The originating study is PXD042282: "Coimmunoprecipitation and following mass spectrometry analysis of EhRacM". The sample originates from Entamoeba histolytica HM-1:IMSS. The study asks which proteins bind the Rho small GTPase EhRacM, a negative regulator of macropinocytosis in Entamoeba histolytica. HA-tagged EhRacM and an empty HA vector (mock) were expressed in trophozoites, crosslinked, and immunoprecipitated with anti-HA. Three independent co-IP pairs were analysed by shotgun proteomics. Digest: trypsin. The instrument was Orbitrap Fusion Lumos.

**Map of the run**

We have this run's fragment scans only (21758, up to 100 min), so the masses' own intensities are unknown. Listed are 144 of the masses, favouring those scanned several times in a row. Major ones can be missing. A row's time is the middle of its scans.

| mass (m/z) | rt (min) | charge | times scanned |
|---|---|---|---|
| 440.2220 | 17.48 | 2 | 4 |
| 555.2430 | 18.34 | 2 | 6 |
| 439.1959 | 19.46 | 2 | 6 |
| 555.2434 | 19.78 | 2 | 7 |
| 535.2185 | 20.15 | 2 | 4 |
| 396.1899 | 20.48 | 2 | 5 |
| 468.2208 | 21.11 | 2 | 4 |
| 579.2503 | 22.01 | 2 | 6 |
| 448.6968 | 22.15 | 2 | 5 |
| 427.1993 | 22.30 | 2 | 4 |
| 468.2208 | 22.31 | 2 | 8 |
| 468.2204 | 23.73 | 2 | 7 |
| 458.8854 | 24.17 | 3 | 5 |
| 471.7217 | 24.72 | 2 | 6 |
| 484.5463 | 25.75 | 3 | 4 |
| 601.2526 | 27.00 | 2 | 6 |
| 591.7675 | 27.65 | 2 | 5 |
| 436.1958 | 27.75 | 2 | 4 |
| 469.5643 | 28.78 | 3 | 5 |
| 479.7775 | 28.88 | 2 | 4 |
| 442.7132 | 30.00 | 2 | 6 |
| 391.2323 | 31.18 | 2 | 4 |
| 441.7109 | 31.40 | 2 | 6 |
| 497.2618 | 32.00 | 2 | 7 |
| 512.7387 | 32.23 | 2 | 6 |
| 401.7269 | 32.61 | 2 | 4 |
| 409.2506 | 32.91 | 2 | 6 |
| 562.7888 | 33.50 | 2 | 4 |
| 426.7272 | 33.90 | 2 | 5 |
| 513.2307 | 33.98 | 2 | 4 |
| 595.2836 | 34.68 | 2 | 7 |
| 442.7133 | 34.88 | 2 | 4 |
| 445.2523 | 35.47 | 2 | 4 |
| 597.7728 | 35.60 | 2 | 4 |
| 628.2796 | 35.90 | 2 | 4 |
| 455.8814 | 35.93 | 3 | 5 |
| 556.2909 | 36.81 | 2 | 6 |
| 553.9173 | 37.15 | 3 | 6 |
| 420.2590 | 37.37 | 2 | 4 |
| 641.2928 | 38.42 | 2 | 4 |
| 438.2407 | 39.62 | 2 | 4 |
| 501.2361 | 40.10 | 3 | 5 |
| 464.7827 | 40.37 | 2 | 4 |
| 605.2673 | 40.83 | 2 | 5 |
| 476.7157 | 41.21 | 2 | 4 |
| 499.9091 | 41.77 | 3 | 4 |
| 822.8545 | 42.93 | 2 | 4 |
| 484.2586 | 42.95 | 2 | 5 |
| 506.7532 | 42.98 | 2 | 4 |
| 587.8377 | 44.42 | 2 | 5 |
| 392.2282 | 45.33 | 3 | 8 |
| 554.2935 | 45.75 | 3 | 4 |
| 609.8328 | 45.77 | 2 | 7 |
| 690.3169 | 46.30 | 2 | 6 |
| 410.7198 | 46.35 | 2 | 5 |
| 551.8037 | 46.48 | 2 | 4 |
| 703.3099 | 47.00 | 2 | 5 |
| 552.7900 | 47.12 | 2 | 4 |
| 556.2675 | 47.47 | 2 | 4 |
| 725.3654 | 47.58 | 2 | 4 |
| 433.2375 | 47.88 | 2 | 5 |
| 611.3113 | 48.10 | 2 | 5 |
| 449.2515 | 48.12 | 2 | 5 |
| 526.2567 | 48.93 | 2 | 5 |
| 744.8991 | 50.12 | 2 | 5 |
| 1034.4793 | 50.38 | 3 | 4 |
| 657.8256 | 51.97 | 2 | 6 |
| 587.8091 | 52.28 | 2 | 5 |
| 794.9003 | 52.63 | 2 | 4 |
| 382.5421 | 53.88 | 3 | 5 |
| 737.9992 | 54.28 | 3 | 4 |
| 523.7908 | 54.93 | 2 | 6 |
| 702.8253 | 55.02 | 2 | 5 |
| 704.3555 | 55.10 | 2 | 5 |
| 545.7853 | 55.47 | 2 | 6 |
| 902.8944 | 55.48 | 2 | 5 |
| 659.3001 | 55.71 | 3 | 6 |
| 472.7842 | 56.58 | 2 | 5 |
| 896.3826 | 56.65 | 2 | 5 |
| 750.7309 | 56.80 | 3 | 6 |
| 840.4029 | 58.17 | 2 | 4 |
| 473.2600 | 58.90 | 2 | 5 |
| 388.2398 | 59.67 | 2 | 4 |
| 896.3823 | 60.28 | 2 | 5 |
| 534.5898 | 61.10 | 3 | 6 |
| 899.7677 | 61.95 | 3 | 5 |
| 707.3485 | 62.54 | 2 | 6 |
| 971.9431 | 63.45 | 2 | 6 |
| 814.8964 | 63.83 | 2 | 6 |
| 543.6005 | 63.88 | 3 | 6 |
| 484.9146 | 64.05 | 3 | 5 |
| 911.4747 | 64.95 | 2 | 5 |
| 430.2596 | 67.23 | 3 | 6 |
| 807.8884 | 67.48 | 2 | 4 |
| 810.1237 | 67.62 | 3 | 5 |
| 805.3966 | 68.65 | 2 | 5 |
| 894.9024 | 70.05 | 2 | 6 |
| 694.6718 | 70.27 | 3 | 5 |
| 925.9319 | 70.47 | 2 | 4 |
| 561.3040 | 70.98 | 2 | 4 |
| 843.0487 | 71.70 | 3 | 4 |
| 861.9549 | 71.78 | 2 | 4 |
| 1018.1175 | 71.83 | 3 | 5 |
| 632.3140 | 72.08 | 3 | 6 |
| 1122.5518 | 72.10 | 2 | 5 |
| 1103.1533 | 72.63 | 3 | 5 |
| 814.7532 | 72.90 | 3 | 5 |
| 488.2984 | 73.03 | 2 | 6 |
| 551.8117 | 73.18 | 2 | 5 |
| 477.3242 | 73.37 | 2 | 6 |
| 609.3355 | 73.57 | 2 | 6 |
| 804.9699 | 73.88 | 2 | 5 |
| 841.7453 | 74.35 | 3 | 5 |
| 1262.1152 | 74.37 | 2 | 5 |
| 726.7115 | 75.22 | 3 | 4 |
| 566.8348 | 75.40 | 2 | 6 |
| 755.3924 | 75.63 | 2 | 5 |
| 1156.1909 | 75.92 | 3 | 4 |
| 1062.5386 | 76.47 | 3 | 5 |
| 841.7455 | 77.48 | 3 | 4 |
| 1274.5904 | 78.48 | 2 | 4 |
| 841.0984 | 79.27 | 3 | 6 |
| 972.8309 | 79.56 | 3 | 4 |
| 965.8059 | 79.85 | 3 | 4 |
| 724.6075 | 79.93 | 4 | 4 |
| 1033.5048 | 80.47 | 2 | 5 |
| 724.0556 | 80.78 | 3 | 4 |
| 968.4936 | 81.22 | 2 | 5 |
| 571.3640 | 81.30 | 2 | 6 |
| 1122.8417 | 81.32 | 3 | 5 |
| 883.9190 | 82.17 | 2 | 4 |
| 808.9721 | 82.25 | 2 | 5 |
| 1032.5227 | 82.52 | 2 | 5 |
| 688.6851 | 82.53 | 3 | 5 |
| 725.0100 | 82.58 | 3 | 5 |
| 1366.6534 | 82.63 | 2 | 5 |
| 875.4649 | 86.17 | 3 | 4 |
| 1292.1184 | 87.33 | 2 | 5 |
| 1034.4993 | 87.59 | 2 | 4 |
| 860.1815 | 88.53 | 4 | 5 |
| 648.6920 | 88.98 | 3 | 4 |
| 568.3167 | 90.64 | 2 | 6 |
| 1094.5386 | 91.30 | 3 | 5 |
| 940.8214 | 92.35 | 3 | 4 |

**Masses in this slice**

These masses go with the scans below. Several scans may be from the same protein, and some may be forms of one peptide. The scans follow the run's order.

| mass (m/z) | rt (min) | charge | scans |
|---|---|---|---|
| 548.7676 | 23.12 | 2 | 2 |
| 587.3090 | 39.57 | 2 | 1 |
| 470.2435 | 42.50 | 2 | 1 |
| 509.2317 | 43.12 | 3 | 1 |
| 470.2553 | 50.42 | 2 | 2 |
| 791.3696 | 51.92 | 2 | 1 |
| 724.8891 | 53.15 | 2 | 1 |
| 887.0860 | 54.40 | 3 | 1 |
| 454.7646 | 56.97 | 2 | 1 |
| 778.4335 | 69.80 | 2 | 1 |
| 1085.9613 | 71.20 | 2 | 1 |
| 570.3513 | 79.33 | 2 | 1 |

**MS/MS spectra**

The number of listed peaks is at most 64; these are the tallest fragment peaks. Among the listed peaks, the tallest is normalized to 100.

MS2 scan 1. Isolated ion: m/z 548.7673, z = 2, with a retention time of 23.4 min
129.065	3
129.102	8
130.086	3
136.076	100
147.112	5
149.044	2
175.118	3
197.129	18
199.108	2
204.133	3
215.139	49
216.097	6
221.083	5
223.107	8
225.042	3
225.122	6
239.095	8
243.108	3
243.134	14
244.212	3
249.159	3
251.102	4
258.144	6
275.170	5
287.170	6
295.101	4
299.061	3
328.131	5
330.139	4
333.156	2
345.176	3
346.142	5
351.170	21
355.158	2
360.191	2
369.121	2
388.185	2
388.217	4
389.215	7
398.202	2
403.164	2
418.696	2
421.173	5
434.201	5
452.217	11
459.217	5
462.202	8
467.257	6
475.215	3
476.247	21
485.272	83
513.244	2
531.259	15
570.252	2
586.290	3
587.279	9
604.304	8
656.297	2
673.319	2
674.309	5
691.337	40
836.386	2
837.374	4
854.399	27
Candidate peptides: {"ELYSQSNQK": "99%"}
Source protein: Nucleoside transporter, putative (EHI_169580, C4M8V2)
Interpreted peaks:
y1	147.112
y2	275.170
y3	389.215
y4	476.247
y5	604.304
y6	691.337
y7	854.399
b2	243.134
y1-H2O	129.102
y1-NH3	130.086
y2-NH3	258.144
y4-NH3	459.217
y5-H2O	586.290
y5-NH3	587.279
y6-H2O	673.319
y6-NH3	674.309
y7-H2O	836.386
y7-NH3	837.374
y7-H2O²⁺	418.696
b2-H2O	225.122
b3-H2O	388.185
b4-H2O	475.215
a2	215.139
SQ internal	216.097
YS-CO internal	223.107
NQ internal	243.108
YS internal	251.102
QSN internal	330.139
imm. Y	136.076

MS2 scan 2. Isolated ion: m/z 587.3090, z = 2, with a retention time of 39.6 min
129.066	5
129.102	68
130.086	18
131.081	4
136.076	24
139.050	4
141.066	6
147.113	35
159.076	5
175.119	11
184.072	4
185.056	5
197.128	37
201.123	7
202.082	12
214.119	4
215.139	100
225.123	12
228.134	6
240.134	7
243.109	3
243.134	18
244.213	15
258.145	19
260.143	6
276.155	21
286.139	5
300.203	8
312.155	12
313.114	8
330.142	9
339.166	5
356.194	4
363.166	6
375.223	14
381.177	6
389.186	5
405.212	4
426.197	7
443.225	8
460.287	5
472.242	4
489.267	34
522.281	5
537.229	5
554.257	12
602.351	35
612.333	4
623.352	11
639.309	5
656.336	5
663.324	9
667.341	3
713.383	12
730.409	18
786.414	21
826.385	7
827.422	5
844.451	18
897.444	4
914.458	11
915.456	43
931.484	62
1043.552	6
Candidate peptides: {"ELSNQLNVEK": "99%"}
Source protein: Ral GTPase-activating protein subunit alpha/beta N-terminal domain-containing protein (EHI_166480, C4M7F4)
Interpreted peaks:
y1	147.113
y2	276.155
y3	375.223
y4	489.267
y5	602.351
y6	730.409
y7	844.451
y8	931.484
b2	243.134
y1-H2O	129.102
y1-NH3	130.086
y2-H2O	258.145
y4-NH3	472.242
y6-NH3	713.383
y7-NH3	827.422
y8-NH3	914.458
b2-H2O	225.123
b3-H2O	312.155
b4-H2O	426.197
b5-H2O	554.257
b6-H2O	667.341
a2	215.139
SN-H2O internal	184.072
LS internal	201.123
SN internal	202.082
NV internal	214.119
LN internal	228.134
NQ internal	243.109
SNQ internal	330.142
NQL internal	356.194
LSNQ internal	443.225

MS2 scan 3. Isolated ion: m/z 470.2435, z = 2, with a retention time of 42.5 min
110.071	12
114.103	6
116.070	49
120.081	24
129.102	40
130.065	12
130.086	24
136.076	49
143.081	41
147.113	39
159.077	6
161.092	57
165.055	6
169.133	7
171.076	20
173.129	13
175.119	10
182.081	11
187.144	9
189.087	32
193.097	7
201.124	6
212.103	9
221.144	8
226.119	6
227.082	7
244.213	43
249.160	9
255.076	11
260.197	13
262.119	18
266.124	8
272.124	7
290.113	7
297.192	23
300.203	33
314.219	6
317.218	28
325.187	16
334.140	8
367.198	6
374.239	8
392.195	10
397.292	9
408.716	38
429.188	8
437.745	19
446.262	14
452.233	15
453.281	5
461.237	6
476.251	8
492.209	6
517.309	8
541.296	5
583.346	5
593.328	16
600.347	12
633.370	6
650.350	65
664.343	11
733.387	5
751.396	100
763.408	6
Candidate peptides: {"STTGFEGLK": "99%"}
Source protein: Ral GTPase-activating protein subunit alpha/beta N-terminal domain-containing protein (EHI_166480, C4M7F4)
Interpreted peaks:
y1	147.113
y2	260.197
y3	317.218
y4	446.262
y5	593.328
y6	650.350
y7	751.396
b2	189.087
y1-H2O	129.102
y1-NH3	130.086
y7-H2O	733.387
y7-H2O²⁺	367.198
b2-H2O	171.076
b3-H2O	272.124
a2	161.092
p-H2O²⁺	461.237
TG internal	159.077
GFE internal	334.140
imm. F	120.081

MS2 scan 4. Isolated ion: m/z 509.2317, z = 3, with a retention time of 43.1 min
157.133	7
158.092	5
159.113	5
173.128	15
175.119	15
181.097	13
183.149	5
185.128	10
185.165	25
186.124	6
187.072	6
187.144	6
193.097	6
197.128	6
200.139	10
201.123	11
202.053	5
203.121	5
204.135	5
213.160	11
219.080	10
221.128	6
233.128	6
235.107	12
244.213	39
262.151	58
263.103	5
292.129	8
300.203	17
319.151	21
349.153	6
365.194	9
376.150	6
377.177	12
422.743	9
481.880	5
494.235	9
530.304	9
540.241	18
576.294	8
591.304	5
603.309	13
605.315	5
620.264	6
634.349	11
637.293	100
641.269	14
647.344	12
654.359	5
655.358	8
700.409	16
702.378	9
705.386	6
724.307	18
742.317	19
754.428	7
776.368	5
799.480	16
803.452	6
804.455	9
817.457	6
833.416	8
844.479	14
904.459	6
Candidate peptides: {"NLHEM[Oxidation]TFPYDSR": "99%"}
Source protein: Ral GTPase-activating protein subunit alpha/beta N-terminal domain-containing protein (EHI_166480, C4M7F4)
Interpreted peaks:
y1	175.119
y2	262.151
y3	377.177
y4	540.241
y5	637.293
y5²⁺	319.151
b3	365.194
b4	494.235
b5	641.269
b6	742.317
y1-NH3	158.092
y5-NH3	620.264
b6-H2O	724.307
a2	200.139
PYD internal	376.150

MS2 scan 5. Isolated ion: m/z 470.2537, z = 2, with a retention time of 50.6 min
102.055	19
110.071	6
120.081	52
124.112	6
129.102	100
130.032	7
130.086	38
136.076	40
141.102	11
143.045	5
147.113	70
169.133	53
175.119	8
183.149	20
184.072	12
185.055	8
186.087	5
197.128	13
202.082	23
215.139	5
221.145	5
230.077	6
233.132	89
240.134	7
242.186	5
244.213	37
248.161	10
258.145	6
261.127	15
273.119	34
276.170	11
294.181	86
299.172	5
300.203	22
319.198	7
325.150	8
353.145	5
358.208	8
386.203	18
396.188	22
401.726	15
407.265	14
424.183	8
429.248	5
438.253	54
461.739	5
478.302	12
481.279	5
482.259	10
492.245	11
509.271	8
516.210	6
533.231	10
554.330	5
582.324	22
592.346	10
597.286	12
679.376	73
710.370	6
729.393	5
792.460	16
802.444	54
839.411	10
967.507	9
Candidate peptides: {"M[Oxidation]LSNAIFK": "99%"}
Source protein: Nucleoside transporter, putative (EHI_169580, C4M8V2)
Interpreted peaks:
y1	147.113
y2	294.181
y3	407.265
y4	478.302
y5	592.346
y6	679.376
y7	792.460
b2	261.127
y1-H2O	129.102
y1-NH3	130.086
y2-H2O	276.170
b2-CH4SO	197.128
b5-NH3	516.210
b6-CH4SO	582.324
b7-CH4SO	729.393
a2	233.132
p-CH4SO²⁺	438.253
p-NH3²⁺	461.739
SNA internal	273.119
NAI internal	299.172
LSNA internal	386.203
imm. F	120.081
Probably co-isolated: NDPIKELDYATK [z=3] - b2 230.077, y2 248.161, y3 319.198, y4 482.259, y5 597.286, y6 710.370, y7 839.411, y8 967.507

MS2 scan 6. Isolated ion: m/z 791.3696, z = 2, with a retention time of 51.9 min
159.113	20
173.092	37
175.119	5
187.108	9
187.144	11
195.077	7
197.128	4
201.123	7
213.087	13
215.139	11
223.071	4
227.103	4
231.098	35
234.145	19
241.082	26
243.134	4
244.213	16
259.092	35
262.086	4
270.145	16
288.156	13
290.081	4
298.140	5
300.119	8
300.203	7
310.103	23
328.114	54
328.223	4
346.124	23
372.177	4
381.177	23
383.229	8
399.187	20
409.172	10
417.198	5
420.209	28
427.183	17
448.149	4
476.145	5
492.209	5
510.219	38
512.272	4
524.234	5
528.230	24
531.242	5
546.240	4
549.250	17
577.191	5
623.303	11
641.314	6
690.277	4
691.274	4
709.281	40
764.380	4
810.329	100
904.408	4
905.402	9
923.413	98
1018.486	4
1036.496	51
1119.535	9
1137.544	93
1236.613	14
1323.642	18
Candidate peptides: {"EESVTLLTC[Carbamidomethyl]EGESK": "99%"}
Source protein: Nucleoside transporter, putative (EHI_169580, C4M8V2)
Interpreted peaks:
y2	234.145
y4	420.209
y5	549.250
y6	709.281
y7	810.329
y8	923.413
y9	1036.496
y10	1137.544
y11	1236.613
y12	1323.642
b2	259.092
b3	346.124
b5	546.240
y5-H2O	531.242
y6-H2O	691.274
y8-H2O	905.402
y9-H2O	1018.486
y10-H2O	1119.535
b2-H2O	241.082
b3-H2O	328.114
b4-H2O	427.183
b5-H2O	528.230
b6-H2O	641.314
a2	231.098
SV-CO internal	159.113
SV internal	187.108
TL-CO internal	187.144
TL-H2O internal	197.128
VT internal	201.123
TL internal	215.139
TC[Carbamidomethyl] internal	262.086
SVT-H2O internal	270.145
SVT internal	288.156
C[Carbamidomethyl]E internal	290.081
TLL internal	328.223
ESVT internal	417.198
TC[Carbamidomethyl]EG internal	448.149
C[Carbamidomethyl]EGE internal	476.145

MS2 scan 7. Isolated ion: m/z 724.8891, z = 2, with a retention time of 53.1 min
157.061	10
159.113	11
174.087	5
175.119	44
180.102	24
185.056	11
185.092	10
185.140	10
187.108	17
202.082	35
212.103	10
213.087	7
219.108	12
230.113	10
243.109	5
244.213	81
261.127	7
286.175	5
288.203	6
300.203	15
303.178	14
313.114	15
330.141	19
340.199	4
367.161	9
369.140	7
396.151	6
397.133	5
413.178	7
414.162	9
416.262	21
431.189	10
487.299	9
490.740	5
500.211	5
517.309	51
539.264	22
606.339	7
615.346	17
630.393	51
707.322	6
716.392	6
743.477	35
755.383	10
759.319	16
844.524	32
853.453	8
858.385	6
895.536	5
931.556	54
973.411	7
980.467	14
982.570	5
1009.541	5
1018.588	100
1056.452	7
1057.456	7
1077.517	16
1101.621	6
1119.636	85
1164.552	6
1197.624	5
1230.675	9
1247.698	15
Candidate peptides: {"SNQTSSTLLTLQR": "99%"}
Source protein: Ral GTPase-activating protein subunit alpha/beta N-terminal domain-containing protein (EHI_166480, C4M7F4)
Interpreted peaks:
y1	175.119
y2	303.178
y3	416.262
y4	517.309
y5	630.393
y6	743.477
y7	844.524
y8	931.556
y9	1018.588
y10	1119.636
y11	1247.698
b2	202.082
b3	330.141
b4	431.189
y10-H2O	1101.621
y11-NH3	1230.675
y11-H2O²⁺	615.346
b2-NH3	185.056
b3-NH3	313.114
b4-H2O	413.178
b4-NH3	414.162
b5-H2O	500.211
a2	174.087
QT-H2O internal	212.103
QT internal	230.113
NQ internal	243.109

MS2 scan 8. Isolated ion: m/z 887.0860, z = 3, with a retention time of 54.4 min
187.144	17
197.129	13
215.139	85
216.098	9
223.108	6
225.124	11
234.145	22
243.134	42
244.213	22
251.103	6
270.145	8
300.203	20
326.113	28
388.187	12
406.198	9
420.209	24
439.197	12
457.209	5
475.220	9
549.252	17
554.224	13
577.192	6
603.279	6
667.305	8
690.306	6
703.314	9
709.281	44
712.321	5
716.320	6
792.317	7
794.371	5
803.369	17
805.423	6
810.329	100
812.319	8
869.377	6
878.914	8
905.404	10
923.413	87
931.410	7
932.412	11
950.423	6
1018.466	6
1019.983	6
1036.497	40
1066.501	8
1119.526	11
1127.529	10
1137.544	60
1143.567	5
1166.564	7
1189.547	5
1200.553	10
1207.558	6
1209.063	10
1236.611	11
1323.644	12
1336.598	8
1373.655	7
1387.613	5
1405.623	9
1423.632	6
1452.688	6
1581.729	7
Against scan 6, this peptide measures about 1077.51 Da heavier. Shared peaks include that scan's y5, y6, y7, y8, y9, y10, y11 and y12. Shifted by that mass: that scan's b2 to 1336.598 (b11 here), b3 to 1423.632 (b12 here).
Candidate peptides: {"ELYSQSNQKEESVTLLTC[Carbamidomethyl]EGESK": "99%"}
Source protein: Nucleoside transporter, putative (EHI_169580, C4M8V2)
Interpreted peaks:
y2	234.145
y4	420.209
y5	549.252
y6	709.281
y7	810.329
y8	923.413
y9	1036.497
y10	1137.544
y11	1236.611
y12	1323.644
y13	1452.688
y14	1581.729
y18²⁺	1019.983
y20²⁺	1127.529
y21²⁺	1209.063
b2	243.134
b3	406.198
b8	950.423
b10	1207.558
b11	1336.598
b12	1423.632
b12²⁺	712.321
y7-H2O	792.317
y8-H2O	905.404
y10-H2O	1119.526
y21-NH3²⁺	1200.553
b2-H2O	225.124
b3-H2O	388.187
b4-H2O	475.220
b5-H2O	603.279
b6-H2O	690.306
b8-H2O	932.412
b10-H2O	1189.547
b12-H2O	1405.623
b12-H2O²⁺	703.314
b14-H2O²⁺	803.369
a2	215.139
SQ internal	216.098
YS-CO internal	223.108
YS internal	251.103

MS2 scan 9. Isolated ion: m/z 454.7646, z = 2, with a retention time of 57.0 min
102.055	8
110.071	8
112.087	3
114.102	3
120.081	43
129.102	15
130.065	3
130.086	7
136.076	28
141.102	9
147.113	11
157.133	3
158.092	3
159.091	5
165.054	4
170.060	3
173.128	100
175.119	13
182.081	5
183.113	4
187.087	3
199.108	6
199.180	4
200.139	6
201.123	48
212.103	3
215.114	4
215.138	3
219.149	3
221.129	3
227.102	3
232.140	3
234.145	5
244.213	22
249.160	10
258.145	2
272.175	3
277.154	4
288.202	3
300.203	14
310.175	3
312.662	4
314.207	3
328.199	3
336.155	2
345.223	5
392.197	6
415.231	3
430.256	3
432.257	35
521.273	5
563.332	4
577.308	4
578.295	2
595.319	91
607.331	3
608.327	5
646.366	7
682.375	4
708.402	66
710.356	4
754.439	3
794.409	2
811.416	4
Candidate peptides: {"SLIYSLGR": "99%"}
Source protein: Ral GTPase-activating protein subunit alpha/beta N-terminal domain-containing protein (EHI_166480, C4M7F4)
Interpreted peaks:
y1	175.119
y2	232.140
y3	345.223
y4	432.257
y5	595.319
y6	708.402
b2	201.123
b3	314.207
y1-NH3	158.092
y2-NH3	215.114
y3-NH3	328.199
y4-NH3	415.231
y5-H2O	577.308
y5-NH3	578.295
b2-H2O	183.113
a2	173.128
IY-CO internal	249.160
SLG internal	258.145
IY internal	277.154
imm. R-NH3	112.087
imm. Y	136.076

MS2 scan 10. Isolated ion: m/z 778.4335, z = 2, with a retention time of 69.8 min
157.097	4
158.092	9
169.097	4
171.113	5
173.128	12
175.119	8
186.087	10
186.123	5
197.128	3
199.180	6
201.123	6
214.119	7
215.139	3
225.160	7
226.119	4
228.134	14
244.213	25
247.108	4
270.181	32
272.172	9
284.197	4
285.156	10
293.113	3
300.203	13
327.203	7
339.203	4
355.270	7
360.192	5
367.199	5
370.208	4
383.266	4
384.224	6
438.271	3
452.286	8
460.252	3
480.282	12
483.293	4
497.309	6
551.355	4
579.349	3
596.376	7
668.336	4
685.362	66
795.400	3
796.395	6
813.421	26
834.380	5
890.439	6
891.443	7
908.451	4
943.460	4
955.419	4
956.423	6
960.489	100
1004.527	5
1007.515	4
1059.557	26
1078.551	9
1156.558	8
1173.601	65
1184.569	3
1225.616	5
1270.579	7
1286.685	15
Candidate peptides: {"VGIINVFQPQSTPR": "99%"}
Source protein: Ral GTPase-activating protein subunit alpha/beta N-terminal domain-containing protein (EHI_166480, C4M7F4)
Interpreted peaks:
y1	175.119
y2	272.172
y4	460.252
y6	685.362
y7	813.421
y8	960.489
y9	1059.557
y10	1173.601
y11	1286.685
b2	157.097
b3	270.181
b4	383.266
b5	497.309
b6	596.376
y1-NH3	158.092
y6-NH3	668.336
y7-NH3	796.395
y8-NH3	943.460
b5-NH3	480.282
b6-NH3	579.349
a4	355.270
GI internal	171.113
NV-CO internal	186.123
NV internal	214.119
QP internal	226.119
IN internal	228.134
GII internal	284.197
INV internal	327.203

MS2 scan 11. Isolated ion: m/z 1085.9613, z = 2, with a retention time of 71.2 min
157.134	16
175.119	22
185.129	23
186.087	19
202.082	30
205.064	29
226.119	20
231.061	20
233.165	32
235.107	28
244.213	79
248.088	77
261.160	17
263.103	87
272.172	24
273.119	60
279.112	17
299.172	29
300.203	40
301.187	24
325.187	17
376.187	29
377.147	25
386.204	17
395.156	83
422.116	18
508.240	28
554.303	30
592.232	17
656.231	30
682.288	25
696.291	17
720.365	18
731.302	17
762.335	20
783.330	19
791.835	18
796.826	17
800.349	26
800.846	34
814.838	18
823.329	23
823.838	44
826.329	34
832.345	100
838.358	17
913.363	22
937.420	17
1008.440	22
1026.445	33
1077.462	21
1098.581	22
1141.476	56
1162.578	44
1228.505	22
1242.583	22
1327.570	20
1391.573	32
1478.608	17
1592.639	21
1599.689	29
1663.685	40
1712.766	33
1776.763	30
Candidate peptides: {"GM[Oxidation]GC[Carbamidomethyl]PHGLSIDSYSNALFDN": "99%"}
Source protein: Transmembrane protein (EHI_153730, C4LSF3)
Interpreted peaks:
y2	248.088
y3	395.156
y4	508.240
b2	205.064
b4	422.116
b6	656.231
b8	826.329
b9	913.363
b10	1026.445
b11	1141.476
b12	1228.505
b13	1391.573
b13²⁺	696.291
b14	1478.608
b15	1592.639
b15²⁺	796.826
b16	1663.685
b16²⁺	832.345
b17	1776.763
y2-NH3	231.061
y3-H2O	377.147
y7-H2O	762.335
y12-H2O	1327.570
b6-CH4SO	592.232
b10-H2O	1008.440
b16-CH4SO	1599.689
b16-NH3²⁺	823.838
b17-CH4SO	1712.766
AL-CO internal	157.134
AL internal	185.129
NA internal	186.087
SN internal	202.082
LF-CO internal	233.165
FD-CO internal	235.107
LF internal	261.160
FD internal	263.103
SNA internal	273.119
NAL internal	299.172
LFD internal	376.187
SNAL internal	386.204

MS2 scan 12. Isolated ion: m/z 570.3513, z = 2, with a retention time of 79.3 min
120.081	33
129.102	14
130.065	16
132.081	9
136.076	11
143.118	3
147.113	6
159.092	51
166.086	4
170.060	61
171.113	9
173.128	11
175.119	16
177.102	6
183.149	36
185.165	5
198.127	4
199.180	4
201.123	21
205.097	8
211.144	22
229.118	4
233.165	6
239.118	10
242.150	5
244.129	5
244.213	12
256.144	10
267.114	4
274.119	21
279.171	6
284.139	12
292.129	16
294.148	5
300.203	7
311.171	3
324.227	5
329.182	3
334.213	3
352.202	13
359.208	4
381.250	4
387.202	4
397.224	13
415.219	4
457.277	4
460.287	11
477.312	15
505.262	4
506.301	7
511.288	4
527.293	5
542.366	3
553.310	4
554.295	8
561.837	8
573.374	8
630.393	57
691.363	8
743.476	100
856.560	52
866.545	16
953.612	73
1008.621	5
Candidate peptides: {"WPILGLSVVR": "99%"}
Source protein: Nucleoside transporter, putative (EHI_169580, C4M8V2)
Interpreted peaks:
y1	175.119
y4	460.287
y5	573.374
y6	630.393
y7	743.476
y8	856.560
y9	953.612
y9²⁺	477.312
b2	284.139
b3	397.224
a2	256.144
p-NH3²⁺	561.837
LG-CO internal	143.118
LG internal	171.113
LS-CO internal	173.128
PI-CO internal	183.149
LS internal	201.123
PI internal	211.144
PIL internal	324.227
PILG internal	381.250
imm. W	159.092

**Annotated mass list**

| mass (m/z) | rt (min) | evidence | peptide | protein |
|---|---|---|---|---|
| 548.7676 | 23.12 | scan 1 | ELYSQSNQK | Nucleoside transporter, putative (C4M8V2) |
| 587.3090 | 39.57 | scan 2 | ELSNQLNVEK | Ral GTPase-activating protein subunit alpha/beta N-terminal domain-containing protein (C4M7F4) |
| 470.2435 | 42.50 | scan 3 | STTGFEGLK | Ral GTPase-activating protein subunit alpha/beta N-terminal domain-containing protein (C4M7F4) |
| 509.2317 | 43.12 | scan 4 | NLHEM[Oxidation]TFPYDSR | Ral GTPase-activating protein subunit alpha/beta N-terminal domain-containing protein (C4M7F4) |
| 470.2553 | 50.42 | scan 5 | M[Oxidation]LSNAIFK | Nucleoside transporter, putative (C4M8V2) |
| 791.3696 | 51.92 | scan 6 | EESVTLLTC[Carbamidomethyl]EGESK | Nucleoside transporter, putative (C4M8V2) |
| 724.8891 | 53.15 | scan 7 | SNQTSSTLLTLQR | Ral GTPase-activating protein subunit alpha/beta N-terminal domain-containing protein (C4M7F4) |
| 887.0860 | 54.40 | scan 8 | ELYSQSNQKEESVTLLTC[Carbamidomethyl]EGESK | Nucleoside transporter, putative (C4M8V2) |
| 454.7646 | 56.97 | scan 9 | SLIYSLGR | Ral GTPase-activating protein subunit alpha/beta N-terminal domain-containing protein (C4M7F4) |
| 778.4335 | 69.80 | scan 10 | VGIINVFQPQSTPR | Ral GTPase-activating protein subunit alpha/beta N-terminal domain-containing protein (C4M7F4) |
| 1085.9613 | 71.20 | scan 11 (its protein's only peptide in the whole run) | GM[Oxidation]GC[Carbamidomethyl]PHGLSIDSYSNALFDN | Transmembrane protein (C4LSF3) (rests on one peptide) |
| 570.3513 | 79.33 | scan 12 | WPILGLSVVR | Nucleoside transporter, putative (C4M8V2) |

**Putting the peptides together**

- Scans 1, 5, 6, 8 and 12: 5 peptides of Nucleoside transporter, putative (EHI_169580, C4M8V2). These scans cover residues 138-145, 182-204 and 282-291 of its 379 residues.
- Scans 2, 3, 4, 7, 9 and 10: 6 peptides of Ral GTPase-activating protein subunit alpha/beta N-terminal domain-containing protein (EHI_166480, C4M7F4). These scans cover residues 924-932, 1003-1023, 1037-1048, 1076-1085 and 1108-1121 of its 1150 residues.